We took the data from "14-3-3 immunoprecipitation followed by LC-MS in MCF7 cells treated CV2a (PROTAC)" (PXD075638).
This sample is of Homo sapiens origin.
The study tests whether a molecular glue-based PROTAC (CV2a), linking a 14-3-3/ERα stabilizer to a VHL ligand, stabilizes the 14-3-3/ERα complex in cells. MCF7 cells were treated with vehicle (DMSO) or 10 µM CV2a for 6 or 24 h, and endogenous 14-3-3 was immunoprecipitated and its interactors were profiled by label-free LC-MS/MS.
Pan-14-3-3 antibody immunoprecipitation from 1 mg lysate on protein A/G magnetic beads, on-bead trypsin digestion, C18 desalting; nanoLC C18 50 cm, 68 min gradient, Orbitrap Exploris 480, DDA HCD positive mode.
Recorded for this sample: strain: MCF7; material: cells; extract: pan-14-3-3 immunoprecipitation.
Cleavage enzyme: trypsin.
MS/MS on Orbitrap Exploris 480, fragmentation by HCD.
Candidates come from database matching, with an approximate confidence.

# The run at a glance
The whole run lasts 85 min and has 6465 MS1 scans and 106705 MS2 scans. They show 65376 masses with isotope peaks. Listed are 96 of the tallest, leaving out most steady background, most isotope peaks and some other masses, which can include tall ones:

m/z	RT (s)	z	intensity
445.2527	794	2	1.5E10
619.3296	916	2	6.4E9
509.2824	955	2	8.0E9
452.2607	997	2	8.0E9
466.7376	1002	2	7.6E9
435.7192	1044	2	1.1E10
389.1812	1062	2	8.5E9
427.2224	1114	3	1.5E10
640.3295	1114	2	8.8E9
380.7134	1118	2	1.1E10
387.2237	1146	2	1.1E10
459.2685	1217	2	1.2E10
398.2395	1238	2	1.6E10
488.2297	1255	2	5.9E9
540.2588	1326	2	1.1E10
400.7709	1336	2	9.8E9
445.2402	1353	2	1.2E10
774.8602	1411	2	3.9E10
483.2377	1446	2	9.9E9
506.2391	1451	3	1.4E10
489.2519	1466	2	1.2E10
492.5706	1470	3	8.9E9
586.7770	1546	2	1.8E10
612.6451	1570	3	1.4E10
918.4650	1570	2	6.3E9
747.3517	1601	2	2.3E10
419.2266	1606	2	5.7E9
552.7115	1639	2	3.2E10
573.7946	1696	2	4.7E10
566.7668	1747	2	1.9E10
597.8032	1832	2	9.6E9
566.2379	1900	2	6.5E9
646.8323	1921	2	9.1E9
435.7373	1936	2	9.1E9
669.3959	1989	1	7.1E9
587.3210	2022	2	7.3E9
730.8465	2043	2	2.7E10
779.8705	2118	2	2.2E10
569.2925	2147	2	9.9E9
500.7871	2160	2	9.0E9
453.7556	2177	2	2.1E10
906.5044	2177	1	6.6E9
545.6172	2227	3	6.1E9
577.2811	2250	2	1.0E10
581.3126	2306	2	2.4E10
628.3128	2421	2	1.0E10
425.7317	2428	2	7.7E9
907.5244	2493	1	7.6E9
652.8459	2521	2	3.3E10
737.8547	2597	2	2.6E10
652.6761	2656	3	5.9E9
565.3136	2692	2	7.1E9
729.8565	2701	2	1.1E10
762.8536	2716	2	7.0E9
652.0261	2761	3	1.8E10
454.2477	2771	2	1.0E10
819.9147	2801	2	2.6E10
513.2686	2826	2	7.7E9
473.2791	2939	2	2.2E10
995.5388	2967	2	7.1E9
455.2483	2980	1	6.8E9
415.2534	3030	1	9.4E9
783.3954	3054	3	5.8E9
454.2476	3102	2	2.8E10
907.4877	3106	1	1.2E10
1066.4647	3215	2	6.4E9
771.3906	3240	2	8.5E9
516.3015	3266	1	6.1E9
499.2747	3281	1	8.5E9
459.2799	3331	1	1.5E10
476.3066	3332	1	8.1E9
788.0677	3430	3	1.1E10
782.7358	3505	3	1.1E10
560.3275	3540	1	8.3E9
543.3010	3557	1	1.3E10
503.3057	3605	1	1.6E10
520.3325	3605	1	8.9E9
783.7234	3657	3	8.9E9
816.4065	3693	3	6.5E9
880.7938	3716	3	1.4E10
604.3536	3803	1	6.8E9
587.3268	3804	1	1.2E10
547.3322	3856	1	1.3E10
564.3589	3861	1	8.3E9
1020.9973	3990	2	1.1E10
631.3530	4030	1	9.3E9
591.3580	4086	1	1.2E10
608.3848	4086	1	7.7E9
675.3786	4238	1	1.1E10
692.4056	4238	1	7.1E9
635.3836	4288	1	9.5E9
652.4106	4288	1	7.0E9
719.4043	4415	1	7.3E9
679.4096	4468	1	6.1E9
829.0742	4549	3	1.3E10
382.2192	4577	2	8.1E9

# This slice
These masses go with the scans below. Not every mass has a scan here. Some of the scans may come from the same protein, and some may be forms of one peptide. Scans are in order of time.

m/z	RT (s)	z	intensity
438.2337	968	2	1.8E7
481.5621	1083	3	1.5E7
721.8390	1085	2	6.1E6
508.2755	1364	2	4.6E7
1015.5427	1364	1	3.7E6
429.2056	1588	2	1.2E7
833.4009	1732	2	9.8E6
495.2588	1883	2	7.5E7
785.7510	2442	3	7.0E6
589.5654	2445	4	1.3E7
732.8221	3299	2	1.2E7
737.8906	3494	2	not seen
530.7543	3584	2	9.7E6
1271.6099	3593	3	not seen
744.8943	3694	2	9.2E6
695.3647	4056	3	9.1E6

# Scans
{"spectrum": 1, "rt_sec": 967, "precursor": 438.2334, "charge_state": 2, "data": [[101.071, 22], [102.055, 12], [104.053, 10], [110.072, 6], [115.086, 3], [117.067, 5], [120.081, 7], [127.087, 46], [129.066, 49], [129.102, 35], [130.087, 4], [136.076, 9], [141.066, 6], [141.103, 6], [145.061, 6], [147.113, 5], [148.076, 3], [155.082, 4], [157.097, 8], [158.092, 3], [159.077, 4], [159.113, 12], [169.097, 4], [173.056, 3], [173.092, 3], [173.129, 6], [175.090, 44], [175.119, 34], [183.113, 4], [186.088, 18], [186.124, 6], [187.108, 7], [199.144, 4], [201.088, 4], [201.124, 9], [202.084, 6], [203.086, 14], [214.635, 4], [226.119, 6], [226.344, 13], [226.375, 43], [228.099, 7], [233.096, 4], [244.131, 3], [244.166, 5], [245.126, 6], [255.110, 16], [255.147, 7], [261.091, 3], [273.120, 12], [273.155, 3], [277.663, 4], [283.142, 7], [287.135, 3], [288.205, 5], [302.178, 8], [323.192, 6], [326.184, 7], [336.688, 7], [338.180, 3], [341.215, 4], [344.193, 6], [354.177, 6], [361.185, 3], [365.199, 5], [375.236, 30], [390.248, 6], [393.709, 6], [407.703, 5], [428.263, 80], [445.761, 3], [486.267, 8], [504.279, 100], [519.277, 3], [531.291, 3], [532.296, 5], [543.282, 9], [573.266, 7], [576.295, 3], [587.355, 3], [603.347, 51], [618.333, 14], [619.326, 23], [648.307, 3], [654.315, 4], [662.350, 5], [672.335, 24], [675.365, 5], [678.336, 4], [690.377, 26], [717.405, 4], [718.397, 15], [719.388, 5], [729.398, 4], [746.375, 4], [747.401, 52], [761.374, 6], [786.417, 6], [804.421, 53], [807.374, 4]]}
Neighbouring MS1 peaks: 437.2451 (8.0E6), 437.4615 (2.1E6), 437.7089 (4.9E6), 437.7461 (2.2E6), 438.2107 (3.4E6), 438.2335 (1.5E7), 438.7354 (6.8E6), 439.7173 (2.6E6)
Sequence: AGGSVESLR
Posterior probability: 0.99
Other possibilities: -
Labelled peaks:
| m/z | ion |
|---|---|
| 175.119 | y1 |
| 288.205 | y2 |
| 375.236 | y3 |
| 504.279 | y4 |
| 603.347 | y5 |
| 302.178 | y5++ |
| 690.377 | y6 |
| 747.401 | y7 |
| 804.421 | y8 |
| 129.066 | b2 |
| 186.088 | b3 |
| 273.120 | b4 |
| 486.267 | y4-H2O |
| 244.131 | y4-NH3++ |
| 336.688 | y6-H2O++ |
| 365.199 | y7-H2O++ |
| 786.417 | y8-H2O |
| 393.709 | y8-H2O++ |
| 255.110 | b4-H2O |
| 354.177 | b5-H2O |
| 101.071 | a2 |
| 158.092 | a3 |
| 245.126 | a4 |
| 117.067 | internal GS-CO |
| 145.061 | internal GS |
| 159.113 | internal SV-CO |
| 169.097 | internal SV-H2O |
| 173.129 | internal SL-CO |
| 183.113 | internal SL-H2O |
| 187.108 | internal SV |
| 201.124 | internal SL |
| 202.084 | internal GGS |
| 102.055 | Imm-E |

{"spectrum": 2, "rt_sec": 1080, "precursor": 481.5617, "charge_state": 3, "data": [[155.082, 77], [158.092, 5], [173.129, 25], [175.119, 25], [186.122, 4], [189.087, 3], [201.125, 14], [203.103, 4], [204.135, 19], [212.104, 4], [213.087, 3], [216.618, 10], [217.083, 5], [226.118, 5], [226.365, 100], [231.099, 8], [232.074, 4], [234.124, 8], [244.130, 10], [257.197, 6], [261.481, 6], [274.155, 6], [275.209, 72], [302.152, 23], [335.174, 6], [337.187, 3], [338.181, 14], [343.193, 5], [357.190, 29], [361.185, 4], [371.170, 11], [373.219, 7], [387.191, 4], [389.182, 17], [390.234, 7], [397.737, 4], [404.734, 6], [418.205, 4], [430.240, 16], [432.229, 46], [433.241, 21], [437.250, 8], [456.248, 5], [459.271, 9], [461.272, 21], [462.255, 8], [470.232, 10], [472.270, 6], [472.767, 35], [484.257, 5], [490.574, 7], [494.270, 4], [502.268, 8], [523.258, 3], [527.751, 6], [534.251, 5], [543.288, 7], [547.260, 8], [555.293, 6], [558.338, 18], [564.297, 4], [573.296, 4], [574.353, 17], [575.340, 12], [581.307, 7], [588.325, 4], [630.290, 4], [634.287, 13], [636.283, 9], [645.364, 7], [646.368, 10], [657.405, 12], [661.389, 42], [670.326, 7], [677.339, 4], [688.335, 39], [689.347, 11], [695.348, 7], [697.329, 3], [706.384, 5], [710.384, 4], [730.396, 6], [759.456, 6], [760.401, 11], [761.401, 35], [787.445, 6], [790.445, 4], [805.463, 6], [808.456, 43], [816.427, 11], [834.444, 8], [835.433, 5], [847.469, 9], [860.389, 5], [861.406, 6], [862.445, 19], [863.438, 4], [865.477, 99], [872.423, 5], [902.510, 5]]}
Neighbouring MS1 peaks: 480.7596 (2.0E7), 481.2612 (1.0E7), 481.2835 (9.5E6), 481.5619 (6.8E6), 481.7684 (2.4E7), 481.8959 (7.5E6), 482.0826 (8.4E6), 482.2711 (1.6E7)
Sequence: SLHVGSNNSDPMGK
Posterior probability: 0.90
Other possibilities: -
Labelled peaks:
| m/z | ion |
|---|---|
| 204.135 | y2 |
| 335.174 | y3 |
| 432.229 | y4 |
| 216.618 | y4++ |
| 547.260 | y5 |
| 634.287 | y6 |
| 201.125 | b2 |
| 338.181 | b3 |
| 437.250 | b4 |
| 494.270 | b5 |
| 581.307 | b6 |
| 695.348 | b7 |
| 186.122 | y2-H2O |
| 677.339 | b7-H2O |
| 173.129 | a2 |

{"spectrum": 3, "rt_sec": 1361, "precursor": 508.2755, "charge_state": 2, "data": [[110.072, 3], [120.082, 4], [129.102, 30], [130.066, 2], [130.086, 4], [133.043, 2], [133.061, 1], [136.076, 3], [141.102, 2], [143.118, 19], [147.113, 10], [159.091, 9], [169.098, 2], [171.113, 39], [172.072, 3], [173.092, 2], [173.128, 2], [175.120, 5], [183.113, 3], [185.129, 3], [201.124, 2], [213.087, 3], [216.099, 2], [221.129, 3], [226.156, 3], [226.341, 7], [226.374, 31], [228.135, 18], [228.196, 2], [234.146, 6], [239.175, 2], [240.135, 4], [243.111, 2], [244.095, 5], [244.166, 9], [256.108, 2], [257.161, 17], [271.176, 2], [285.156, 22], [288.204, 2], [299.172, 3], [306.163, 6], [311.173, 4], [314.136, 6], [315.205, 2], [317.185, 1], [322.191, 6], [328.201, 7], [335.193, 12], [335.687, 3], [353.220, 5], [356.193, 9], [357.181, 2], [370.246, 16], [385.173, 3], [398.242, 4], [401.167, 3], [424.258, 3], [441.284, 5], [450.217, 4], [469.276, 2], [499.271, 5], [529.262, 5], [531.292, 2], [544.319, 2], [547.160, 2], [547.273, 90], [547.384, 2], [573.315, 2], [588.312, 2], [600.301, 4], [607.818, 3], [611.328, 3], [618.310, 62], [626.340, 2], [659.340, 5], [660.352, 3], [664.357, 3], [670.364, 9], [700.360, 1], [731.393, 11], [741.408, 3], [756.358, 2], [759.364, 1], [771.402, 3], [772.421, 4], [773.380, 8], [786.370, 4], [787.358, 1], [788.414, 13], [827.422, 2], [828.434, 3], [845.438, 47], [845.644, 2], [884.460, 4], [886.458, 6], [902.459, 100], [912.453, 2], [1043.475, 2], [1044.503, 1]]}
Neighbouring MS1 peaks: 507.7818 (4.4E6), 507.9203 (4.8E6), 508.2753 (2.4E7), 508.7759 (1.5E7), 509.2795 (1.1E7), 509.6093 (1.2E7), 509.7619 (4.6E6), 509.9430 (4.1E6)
Sequence: LGGGLAPDTSK
Posterior probability: 0.99
Other possibilities: -
Labelled peaks:
| m/z | ion |
|---|---|
| 147.113 | y1 |
| 234.146 | y2 |
| 335.193 | y3 |
| 450.217 | y4 |
| 547.273 | y5 |
| 618.310 | y6 |
| 731.393 | y7 |
| 788.414 | y8 |
| 845.438 | y9 |
| 902.459 | y10 |
| 171.113 | b2 |
| 228.135 | b3 |
| 285.156 | b4 |
| 398.242 | b5 |
| 469.276 | b6 |
| 129.102 | y1-H2O |
| 130.086 | y1-NH3 |
| 317.185 | y3-H2O |
| 529.262 | y5-H2O |
| 600.301 | y6-H2O |
| 827.422 | y9-H2O |
| 143.118 | a2 |
| 257.161 | a4 |
| 370.246 | a5 |
| 441.284 | a6 |
| 499.271 | precursor-H2O++ |
| 141.102 | internal AP-CO |
| 169.098 | internal AP |
| 172.072 | internal GGG |
| 185.129 | internal LA |
| 213.087 | internal PD |
| 299.172 | internal GGLA |
| 314.136 | internal PDT |
| 385.173 | internal APDT |
| 401.167 | internal PDTS |
Probable co-eluting peptide: KLNESQAPK/2 at m/z 507.78, with y2 244.166, y3 315.205, y6 659.340, b6 700.360, b7 771.402, y7 773.380

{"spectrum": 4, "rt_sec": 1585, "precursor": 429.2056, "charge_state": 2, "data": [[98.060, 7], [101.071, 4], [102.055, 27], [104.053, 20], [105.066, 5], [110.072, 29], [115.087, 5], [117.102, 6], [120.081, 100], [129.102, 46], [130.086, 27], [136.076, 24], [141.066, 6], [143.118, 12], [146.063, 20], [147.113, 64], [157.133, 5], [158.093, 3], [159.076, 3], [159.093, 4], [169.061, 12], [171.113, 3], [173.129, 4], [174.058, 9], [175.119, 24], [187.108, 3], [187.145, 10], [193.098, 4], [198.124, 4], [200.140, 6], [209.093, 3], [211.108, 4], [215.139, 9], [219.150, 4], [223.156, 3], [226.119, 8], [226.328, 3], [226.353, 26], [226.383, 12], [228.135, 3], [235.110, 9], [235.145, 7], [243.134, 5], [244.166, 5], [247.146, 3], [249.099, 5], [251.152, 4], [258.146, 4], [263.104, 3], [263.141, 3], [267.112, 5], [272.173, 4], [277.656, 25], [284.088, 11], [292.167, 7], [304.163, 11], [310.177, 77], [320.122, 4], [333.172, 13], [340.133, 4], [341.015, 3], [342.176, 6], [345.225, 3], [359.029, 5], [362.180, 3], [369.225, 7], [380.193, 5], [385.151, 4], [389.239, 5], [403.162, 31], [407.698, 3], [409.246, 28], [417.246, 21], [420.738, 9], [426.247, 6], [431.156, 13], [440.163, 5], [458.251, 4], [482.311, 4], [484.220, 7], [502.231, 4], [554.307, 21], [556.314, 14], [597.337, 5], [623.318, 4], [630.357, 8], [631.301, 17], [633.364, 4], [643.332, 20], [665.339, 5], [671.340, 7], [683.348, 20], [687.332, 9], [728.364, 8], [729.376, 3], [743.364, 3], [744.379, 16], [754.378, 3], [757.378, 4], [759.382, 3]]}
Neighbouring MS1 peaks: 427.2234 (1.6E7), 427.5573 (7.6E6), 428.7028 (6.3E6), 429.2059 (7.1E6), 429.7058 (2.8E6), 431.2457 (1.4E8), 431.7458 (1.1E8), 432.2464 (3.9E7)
Sequence: EGDFVYK
Posterior probability: 0.99
Other possibilities: -
Labelled peaks:
| m/z | ion |
|---|---|
| 147.113 | y1 |
| 310.177 | y2 |
| 409.246 | y3 |
| 556.314 | y4 |
| 671.340 | y5 |
| 728.364 | y6 |
| 129.102 | y1-H2O |
| 130.086 | y1-NH3 |
| 292.167 | y2-H2O |
| 169.061 | b2-H2O |
| 284.088 | b3-H2O |
| 431.156 | b4-H2O |
| 102.055 | a1 |
| 159.076 | a2 |
| 320.122 | internal GDF |
| 120.081 | Imm-F |
| 136.076 | Imm-Y |

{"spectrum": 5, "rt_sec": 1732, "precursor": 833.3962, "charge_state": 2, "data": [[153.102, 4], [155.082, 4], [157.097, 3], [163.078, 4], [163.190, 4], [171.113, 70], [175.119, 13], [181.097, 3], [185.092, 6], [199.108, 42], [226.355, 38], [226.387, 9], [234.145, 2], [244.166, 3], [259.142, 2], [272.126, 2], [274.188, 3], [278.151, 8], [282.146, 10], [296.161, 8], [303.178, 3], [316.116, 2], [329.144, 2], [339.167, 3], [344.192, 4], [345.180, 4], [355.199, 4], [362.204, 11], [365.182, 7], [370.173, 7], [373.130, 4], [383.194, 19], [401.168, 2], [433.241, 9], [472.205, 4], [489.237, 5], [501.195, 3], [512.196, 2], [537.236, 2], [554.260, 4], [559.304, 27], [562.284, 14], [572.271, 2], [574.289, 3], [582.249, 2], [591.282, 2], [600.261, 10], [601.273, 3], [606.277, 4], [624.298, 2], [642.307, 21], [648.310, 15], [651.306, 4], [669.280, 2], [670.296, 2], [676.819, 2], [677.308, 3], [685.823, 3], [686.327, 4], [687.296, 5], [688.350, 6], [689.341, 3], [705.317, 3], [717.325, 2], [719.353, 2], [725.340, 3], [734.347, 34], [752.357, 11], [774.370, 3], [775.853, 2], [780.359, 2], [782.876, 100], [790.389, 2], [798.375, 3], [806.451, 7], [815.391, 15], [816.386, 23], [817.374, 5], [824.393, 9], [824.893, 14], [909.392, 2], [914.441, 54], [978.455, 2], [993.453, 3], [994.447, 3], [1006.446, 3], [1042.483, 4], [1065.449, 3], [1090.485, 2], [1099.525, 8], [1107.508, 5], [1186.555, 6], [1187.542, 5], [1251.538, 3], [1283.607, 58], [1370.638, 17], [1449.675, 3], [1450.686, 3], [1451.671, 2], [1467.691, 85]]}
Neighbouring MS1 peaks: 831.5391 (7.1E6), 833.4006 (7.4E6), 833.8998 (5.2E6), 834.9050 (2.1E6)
Sequence: TPPSPSGQPEEPGMVR
Posterior probability: 0.99
Other possibilities: -
Labelled peaks:
| m/z | ion |
|---|---|
| 175.119 | y1 |
| 274.188 | y2 |
| 559.304 | y5 |
| 688.350 | y6 |
| 914.441 | y8 |
| 1099.525 | y10 |
| 1186.555 | y11 |
| 1283.607 | y12 |
| 642.307 | y12++ |
| 1370.638 | y13 |
| 685.823 | y13++ |
| 1467.691 | y14 |
| 734.347 | y14++ |
| 782.876 | y15++ |
| 199.108 | b2 |
| 296.161 | b3 |
| 383.194 | b4 |
| 624.298 | b7 |
| 752.357 | b8 |
| 978.455 | b10 |
| 676.819 | y13-H2O++ |
| 677.308 | y13-NH3++ |
| 1449.675 | y14-H2O |
| 725.340 | y14-H2O++ |
| 181.097 | b2-H2O |
| 278.151 | b3-H2O |
| 365.182 | b4-H2O |
| 171.113 | a2 |
| 355.199 | a4 |
| 824.393 | precursor-H2O++ |
| 824.893 | precursor-NH3++ |
| 155.082 | internal PG |
| 157.097 | internal PS-CO |
| 185.092 | internal PS |
| 272.126 | internal SPS |
| 282.146 | internal PPS |
| 329.144 | internal SPSG |
| 370.173 | internal PSGQ |
| 554.260 | internal PSPSGQ |
| 686.327 | y13++ isotope |
| 1450.686 | y14-H2O isotope |

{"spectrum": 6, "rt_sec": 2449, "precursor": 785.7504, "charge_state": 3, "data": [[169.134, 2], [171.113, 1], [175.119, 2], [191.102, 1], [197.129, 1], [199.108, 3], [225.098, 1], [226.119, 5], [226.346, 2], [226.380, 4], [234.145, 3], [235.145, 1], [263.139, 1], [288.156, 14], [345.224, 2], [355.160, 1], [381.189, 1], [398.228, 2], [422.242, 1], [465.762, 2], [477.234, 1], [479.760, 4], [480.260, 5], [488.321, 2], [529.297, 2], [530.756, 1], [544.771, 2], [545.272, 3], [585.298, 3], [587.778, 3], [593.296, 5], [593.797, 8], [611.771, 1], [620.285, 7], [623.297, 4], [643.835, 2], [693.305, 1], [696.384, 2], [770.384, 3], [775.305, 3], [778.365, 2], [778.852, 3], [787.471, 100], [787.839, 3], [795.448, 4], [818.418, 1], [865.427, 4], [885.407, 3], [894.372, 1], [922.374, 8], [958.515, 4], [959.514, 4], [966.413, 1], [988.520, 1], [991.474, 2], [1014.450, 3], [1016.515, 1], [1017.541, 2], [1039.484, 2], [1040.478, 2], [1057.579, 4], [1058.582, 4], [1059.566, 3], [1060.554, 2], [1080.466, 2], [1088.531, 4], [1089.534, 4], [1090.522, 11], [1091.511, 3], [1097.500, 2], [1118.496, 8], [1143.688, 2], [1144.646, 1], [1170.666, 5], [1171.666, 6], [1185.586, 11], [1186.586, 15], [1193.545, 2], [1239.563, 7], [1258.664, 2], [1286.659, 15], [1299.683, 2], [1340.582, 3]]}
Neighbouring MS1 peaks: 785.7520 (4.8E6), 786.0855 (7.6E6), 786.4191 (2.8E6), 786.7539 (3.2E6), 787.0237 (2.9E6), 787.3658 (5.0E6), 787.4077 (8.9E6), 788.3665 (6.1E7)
Sequence: GSVRAPQVYVLPPPEEEMTKK
Posterior probability: 0.90
Other possibilities: -
Labelled peaks:
| m/z | ion |
|---|---|
| 991.474 | y8 |
| 1088.531 | y9 |
| 544.771 | y9++ |
| 1185.586 | y10 |
| 593.296 | y10++ |
| 696.384 | b7 |
| 795.448 | b8 |
| 398.228 | b8++ |
| 958.515 | b9 |
| 479.760 | b9++ |
| 1057.579 | b10 |
| 529.297 | b10++ |
| 1170.666 | b11 |
| 226.119 | b3-H2O |
| 480.260 | b9++ isotope |
| 959.514 | b9 isotope |
| 1058.582 | b10 isotope |
| 1089.534 | y9 isotope |
| 1171.666 | b11 isotope |
| 1186.586 | y10 isotope |

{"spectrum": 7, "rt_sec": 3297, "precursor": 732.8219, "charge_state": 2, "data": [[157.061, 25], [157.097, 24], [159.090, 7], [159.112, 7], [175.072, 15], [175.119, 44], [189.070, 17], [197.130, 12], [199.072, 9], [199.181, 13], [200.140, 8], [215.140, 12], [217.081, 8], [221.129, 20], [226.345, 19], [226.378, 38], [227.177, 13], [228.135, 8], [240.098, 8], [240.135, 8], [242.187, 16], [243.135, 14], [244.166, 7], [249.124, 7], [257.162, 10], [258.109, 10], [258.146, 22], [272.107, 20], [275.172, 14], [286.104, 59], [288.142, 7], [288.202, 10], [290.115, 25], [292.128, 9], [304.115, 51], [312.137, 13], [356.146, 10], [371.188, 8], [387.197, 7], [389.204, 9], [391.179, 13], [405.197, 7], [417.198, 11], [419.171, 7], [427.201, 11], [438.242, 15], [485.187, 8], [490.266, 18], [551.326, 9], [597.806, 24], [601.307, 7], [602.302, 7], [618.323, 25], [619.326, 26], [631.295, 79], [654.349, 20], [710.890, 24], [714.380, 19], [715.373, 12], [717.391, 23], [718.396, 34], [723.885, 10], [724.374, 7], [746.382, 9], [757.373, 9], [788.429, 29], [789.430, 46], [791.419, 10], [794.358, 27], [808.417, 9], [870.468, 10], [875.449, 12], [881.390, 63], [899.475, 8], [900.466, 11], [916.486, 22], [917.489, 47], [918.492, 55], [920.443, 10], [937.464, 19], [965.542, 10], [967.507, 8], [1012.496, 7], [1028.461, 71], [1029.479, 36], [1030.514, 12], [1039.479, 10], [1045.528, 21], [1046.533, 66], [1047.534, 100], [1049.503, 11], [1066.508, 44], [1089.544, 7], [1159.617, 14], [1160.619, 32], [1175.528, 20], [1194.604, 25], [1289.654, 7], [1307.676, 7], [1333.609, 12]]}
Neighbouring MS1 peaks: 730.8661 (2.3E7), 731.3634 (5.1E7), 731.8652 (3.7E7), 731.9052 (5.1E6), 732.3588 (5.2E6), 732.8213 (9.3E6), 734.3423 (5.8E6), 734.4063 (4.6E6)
Sequence: MGTFFSYPEEEK
Posterior probability: 0.99
Other possibilities: -
Labelled peaks:
| m/z | ion |
|---|---|
| 405.197 | y3 |
| 631.295 | y5 |
| 794.358 | y6 |
| 881.390 | y7 |
| 1028.461 | y8 |
| 1175.528 | y9 |
| 1333.609 | y11 |
| 189.070 | b2 |
| 290.115 | b3 |
| 258.146 | y2-H2O |
| 272.107 | b3-H2O |
| 419.171 | b4-H2O |
Probable co-eluting peptide: SSEIEQAVQSLDR/2 at m/z 731.36, with b2 175.072, y1 175.119, b3 304.115, b4 417.198, y4 490.266, y5 618.323, y6 717.391, y7 788.429, y8 916.486, y9 1045.528

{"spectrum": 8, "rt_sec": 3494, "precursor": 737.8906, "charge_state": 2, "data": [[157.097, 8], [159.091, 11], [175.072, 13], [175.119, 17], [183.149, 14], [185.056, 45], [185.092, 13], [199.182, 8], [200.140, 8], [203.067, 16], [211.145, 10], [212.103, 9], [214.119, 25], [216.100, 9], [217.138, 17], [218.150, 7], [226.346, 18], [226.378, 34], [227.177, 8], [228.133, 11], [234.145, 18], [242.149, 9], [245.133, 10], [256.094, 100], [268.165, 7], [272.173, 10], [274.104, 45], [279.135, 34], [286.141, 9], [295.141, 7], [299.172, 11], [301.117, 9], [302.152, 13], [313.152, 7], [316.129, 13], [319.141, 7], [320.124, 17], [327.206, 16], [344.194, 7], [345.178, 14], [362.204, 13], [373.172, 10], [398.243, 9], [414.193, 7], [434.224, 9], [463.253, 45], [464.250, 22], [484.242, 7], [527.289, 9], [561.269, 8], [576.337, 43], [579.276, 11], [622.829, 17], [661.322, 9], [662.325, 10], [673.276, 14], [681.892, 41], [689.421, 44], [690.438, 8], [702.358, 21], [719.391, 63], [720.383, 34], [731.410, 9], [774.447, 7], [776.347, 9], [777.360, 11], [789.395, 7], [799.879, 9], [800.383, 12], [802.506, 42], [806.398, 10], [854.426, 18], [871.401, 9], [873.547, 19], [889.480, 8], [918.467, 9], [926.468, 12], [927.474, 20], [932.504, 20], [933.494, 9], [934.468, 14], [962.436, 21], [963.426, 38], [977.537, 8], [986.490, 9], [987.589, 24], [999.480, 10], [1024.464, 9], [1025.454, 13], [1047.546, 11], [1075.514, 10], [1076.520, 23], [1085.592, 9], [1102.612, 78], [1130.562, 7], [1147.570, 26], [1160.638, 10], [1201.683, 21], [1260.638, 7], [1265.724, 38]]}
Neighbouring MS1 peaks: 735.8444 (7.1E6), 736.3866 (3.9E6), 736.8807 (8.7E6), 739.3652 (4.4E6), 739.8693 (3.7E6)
Sequence: DSAVDNALLLTQSK
Posterior probability: 0.99
Other possibilities: -
Labelled peaks:
| m/z | ion |
|---|---|
| 234.145 | y2 |
| 362.204 | y3 |
| 463.253 | y4 |
| 576.337 | y5 |
| 689.421 | y6 |
| 802.506 | y7 |
| 873.547 | y8 |
| 987.589 | y9 |
| 1102.612 | y10 |
| 1201.683 | y11 |
| 203.067 | b2 |
| 274.104 | b3 |
| 373.172 | b4 |
| 673.276 | b7 |
| 344.194 | y3-H2O |
| 345.178 | y3-NH3 |
| 1085.592 | y10-NH3 |
| 185.056 | b2-H2O |
| 256.094 | b3-H2O |
| 175.072 | a2 |
| 286.141 | internal AVD |
| 299.172 | internal NAL |
| 301.117 | internal DNA |

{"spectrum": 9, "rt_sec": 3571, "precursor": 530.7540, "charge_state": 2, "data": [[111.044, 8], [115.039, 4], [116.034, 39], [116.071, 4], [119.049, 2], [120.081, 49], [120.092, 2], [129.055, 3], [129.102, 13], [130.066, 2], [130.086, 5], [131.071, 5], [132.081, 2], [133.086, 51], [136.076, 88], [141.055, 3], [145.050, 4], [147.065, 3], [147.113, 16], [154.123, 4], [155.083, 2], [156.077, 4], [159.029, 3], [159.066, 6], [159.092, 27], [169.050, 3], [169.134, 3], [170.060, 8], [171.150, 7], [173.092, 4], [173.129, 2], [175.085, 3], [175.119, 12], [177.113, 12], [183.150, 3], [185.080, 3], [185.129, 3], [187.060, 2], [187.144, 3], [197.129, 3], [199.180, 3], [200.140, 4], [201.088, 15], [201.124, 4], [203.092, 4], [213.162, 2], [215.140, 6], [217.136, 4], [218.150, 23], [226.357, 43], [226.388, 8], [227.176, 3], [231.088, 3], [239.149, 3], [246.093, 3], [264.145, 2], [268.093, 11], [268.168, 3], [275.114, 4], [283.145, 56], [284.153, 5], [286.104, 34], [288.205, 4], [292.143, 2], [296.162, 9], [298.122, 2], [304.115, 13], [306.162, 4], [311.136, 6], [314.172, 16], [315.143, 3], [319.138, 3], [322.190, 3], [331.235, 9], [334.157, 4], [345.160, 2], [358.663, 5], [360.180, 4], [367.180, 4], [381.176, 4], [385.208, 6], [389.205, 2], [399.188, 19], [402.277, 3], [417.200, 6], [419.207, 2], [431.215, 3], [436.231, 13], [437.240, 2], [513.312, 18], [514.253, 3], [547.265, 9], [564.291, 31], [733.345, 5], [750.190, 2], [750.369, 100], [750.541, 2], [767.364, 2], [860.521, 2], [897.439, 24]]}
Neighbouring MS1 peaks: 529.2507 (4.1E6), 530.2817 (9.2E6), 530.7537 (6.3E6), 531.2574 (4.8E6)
Sequence: YFWQNFR
Posterior probability: 0.99
Other possibilities: -
Labelled peaks:
| m/z | ion |
|---|---|
| 175.119 | y1 |
| 322.190 | y2 |
| 436.231 | y3 |
| 564.291 | y4 |
| 750.369 | y5 |
| 897.439 | y6 |
| 311.136 | b2 |
| 419.207 | y3-NH3 |
| 547.265 | y4-NH3 |
| 733.345 | y5-NH3 |
| 283.145 | a2 |
| 306.162 | internal FW-CO |
| 315.143 | internal WQ |
| 334.157 | internal FW |
| 120.081 | Imm-F |
| 136.076 | Imm-Y |
| 159.092 | Imm-W |

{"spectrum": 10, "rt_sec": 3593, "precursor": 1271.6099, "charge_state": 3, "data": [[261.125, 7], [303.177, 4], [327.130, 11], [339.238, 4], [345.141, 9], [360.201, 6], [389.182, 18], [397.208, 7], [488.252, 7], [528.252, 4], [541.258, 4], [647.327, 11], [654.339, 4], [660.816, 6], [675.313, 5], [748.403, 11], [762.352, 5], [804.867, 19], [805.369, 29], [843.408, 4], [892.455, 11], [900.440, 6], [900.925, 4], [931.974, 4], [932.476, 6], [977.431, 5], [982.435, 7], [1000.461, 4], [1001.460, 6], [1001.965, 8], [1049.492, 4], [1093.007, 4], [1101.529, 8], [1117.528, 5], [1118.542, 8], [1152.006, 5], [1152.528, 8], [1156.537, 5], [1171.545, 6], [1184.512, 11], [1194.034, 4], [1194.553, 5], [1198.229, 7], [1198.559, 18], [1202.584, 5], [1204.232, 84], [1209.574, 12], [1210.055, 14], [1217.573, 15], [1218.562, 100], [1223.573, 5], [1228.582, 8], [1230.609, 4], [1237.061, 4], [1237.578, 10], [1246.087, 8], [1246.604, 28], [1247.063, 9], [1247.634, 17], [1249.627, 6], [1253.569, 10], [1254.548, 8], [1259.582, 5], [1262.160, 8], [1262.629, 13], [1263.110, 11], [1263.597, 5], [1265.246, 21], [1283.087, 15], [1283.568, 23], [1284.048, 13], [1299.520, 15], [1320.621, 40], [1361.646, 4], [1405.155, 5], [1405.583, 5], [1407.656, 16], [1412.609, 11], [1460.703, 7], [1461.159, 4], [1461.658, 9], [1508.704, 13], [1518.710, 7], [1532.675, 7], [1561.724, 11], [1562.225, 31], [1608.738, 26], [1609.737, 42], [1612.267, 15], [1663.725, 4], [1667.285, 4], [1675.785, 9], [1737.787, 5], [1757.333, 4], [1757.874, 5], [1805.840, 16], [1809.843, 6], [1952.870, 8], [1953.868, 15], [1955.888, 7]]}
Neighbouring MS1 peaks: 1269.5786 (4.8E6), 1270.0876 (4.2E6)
Sequence: KPLFFDGSPEKPPEDDSDSLTTSPSSSSLDTWGAGR selected as M+2
Posterior probability: 0.90
Other possibilities: -
Labelled peaks:
| m/z | ion |
|---|---|
| 303.177 | y3 |
| 360.201 | y4 |
| 647.327 | y6 |
| 762.352 | y7 |
| 1049.492 | y10 |
| 1223.573 | y12 |
| 1320.621 | y13 |
| 660.816 | y13++ |
| 1407.656 | y14 |
| 1508.704 | y15 |
| 1609.737 | y16 |
| 805.369 | y16++ |
| 1809.843 | y18 |
| 1283.087 | y25++ |
| 339.238 | b3 |
| 748.403 | b6 |
| 892.455 | b8 |
| 1118.542 | b10 |
| 900.440 | b16++ |
| 1001.460 | b18++ |
| 1101.529 | b20++ |
| 1202.584 | b22++ |
| 1246.087 | b23++ |
| 1093.007 | b20-NH3++ |
| 1194.034 | b22-NH3++ |
| 1237.061 | b23-H2O++ |
| 1237.578 | b23-NH3++ |
| 1265.246 | precursor-NH3+++ |
| 1001.965 | b18++ isotope |

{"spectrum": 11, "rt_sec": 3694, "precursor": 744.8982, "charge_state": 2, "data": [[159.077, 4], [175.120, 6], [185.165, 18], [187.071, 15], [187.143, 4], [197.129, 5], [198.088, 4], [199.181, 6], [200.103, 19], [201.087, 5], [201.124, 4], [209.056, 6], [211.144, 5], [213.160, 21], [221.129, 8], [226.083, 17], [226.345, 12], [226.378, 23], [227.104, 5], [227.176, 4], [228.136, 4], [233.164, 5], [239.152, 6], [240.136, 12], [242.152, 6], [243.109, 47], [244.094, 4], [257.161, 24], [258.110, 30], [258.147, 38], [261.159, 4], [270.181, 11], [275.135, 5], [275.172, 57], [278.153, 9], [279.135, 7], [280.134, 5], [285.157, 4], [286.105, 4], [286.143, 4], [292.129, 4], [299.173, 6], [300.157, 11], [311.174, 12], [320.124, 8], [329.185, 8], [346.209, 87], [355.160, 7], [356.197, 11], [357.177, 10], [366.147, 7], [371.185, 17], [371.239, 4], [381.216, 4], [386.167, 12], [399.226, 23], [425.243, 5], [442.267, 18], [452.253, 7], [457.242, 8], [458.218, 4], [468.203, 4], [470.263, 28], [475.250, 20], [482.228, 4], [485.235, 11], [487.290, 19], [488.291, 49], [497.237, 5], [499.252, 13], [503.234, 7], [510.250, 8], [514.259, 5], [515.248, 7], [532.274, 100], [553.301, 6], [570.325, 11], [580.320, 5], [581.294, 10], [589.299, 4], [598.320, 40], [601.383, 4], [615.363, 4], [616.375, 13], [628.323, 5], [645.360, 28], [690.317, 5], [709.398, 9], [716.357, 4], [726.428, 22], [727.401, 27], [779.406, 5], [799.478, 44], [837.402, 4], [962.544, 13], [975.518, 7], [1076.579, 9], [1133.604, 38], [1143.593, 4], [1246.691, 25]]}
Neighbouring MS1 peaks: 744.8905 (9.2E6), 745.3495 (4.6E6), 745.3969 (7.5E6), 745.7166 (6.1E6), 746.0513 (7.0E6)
Sequence: NQLGNYPTLPLMK
Posterior probability: 0.99
Other possibilities: -
Labelled peaks:
| m/z | ion |
|---|---|
| 278.153 | y2 |
| 488.291 | y4 |
| 601.383 | y5 |
| 799.478 | y7 |
| 962.544 | y8 |
| 1076.579 | y9 |
| 1133.604 | y10 |
| 1246.691 | y11 |
| 243.109 | b2 |
| 356.197 | b3 |
| 690.317 | b6 |
| 226.083 | b2-NH3 |

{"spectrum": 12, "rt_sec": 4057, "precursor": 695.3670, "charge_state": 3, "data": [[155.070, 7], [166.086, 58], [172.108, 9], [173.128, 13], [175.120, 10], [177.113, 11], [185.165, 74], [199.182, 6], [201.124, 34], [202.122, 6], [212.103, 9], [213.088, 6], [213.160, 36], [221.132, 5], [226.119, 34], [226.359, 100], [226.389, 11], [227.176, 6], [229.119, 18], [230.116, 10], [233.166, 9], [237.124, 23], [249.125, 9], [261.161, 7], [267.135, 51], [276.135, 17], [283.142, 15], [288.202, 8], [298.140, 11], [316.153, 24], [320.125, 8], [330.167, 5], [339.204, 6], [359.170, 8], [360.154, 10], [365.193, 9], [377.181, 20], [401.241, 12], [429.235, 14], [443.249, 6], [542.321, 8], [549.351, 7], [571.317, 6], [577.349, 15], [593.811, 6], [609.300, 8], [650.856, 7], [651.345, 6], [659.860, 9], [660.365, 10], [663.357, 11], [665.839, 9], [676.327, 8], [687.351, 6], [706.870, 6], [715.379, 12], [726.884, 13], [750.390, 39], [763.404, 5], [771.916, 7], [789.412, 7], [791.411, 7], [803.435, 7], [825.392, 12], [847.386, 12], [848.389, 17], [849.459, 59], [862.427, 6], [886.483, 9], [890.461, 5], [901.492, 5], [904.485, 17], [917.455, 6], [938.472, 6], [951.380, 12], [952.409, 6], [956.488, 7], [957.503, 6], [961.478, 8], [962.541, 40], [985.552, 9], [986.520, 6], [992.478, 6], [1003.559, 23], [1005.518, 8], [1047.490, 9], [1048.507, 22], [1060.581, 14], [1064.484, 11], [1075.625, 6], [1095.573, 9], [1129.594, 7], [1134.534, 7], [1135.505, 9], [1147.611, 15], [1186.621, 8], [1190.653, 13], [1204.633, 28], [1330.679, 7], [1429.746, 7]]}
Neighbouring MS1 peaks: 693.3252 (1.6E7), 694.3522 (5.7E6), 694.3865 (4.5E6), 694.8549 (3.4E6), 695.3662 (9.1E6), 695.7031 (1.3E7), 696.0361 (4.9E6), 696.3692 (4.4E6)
Sequence: VIVQHPETVGSGPQLFQTF
Posterior probability: 0.99
Other possibilities: -
Labelled peaks:
| m/z | ion |
|---|---|
| 166.086 | y1 |
| 267.135 | y2 |
| 213.160 | b2 |
| 577.349 | b5 |
| 803.435 | b7 |
| 904.485 | b8 |
| 1003.559 | b9 |
| 1060.581 | b10 |
| 1147.611 | b11 |
| 1204.633 | b12 |
| 651.345 | b13++ |
| 1429.746 | b14 |
| 715.379 | b14++ |
| 771.916 | b15++ |
| 249.125 | y2-H2O |
| 377.181 | y3-H2O |
| 886.483 | b8-H2O |
| 985.552 | b9-H2O |
| 1129.594 | b11-H2O |
| 1186.621 | b12-H2O |
| 593.811 | b12-H2O++ |
| 706.870 | b14-NH3++ |
| 763.404 | b15-NH3++ |
| 185.165 | a2 |
| 549.351 | a5 |
| 283.142 | internal GPQ |
| 330.167 | internal ETV |
| 339.204 | internal PQL |
| 365.193 | internal VQH |

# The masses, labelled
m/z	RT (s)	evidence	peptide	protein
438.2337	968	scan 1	AGGSVESLR	SASH1
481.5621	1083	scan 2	SLHVGSNNSDPMGK	SASH1
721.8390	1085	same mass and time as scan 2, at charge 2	SLHVGSNNSDPMGK	SASH1
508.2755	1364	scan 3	LGGGLAPDTSK	SASH1
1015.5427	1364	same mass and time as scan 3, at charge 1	LGGGLAPDTSK	SASH1
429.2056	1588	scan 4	EGDFVYK	SASH1
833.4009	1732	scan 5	TPPSPSGQPEEPGMVR	SHKBP1
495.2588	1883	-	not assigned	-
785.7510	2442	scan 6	GSVRAPQVYVLPPPEEEMTKK	-
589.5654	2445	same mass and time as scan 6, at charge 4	GSVRAPQVYVLPPPEEEMTKK	-
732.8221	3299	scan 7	MGTFFSYPEEEK	SASH1
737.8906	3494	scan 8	DSAVDNALLLTQSK	SASH1
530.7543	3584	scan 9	YFWQNFR	SASH1
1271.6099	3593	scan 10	KPLFFDGSPEKPPEDDSDSLTTSPSSSSLDTWGAGR selected as M+2	SASH1
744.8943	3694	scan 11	NQLGNYPTLPLMK	SASH1
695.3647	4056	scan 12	VIVQHPETVGSGPQLFQTF	SHKBP1 (or a close relative)

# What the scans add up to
- Scans 1, 2, 3, 4, 7, 8, 9, 10 and 11: 9 peptides of SAM and SH3 domain-containing protein 1 (SASH1, O94885). These scans cover residues 153-159, 313-348, 369-380, 417-437, 504-512, 761-773, 787-797 and 885-898 of its 1247 residues.
- Scans 5 and 12: 2 peptides of SH3KBP1-binding protein 1 (SHKBP1, Q8TBC3). These scans cover residues 182-197 and 408-426 of its 707 residues. 1 of the peptides could also come from a close relative.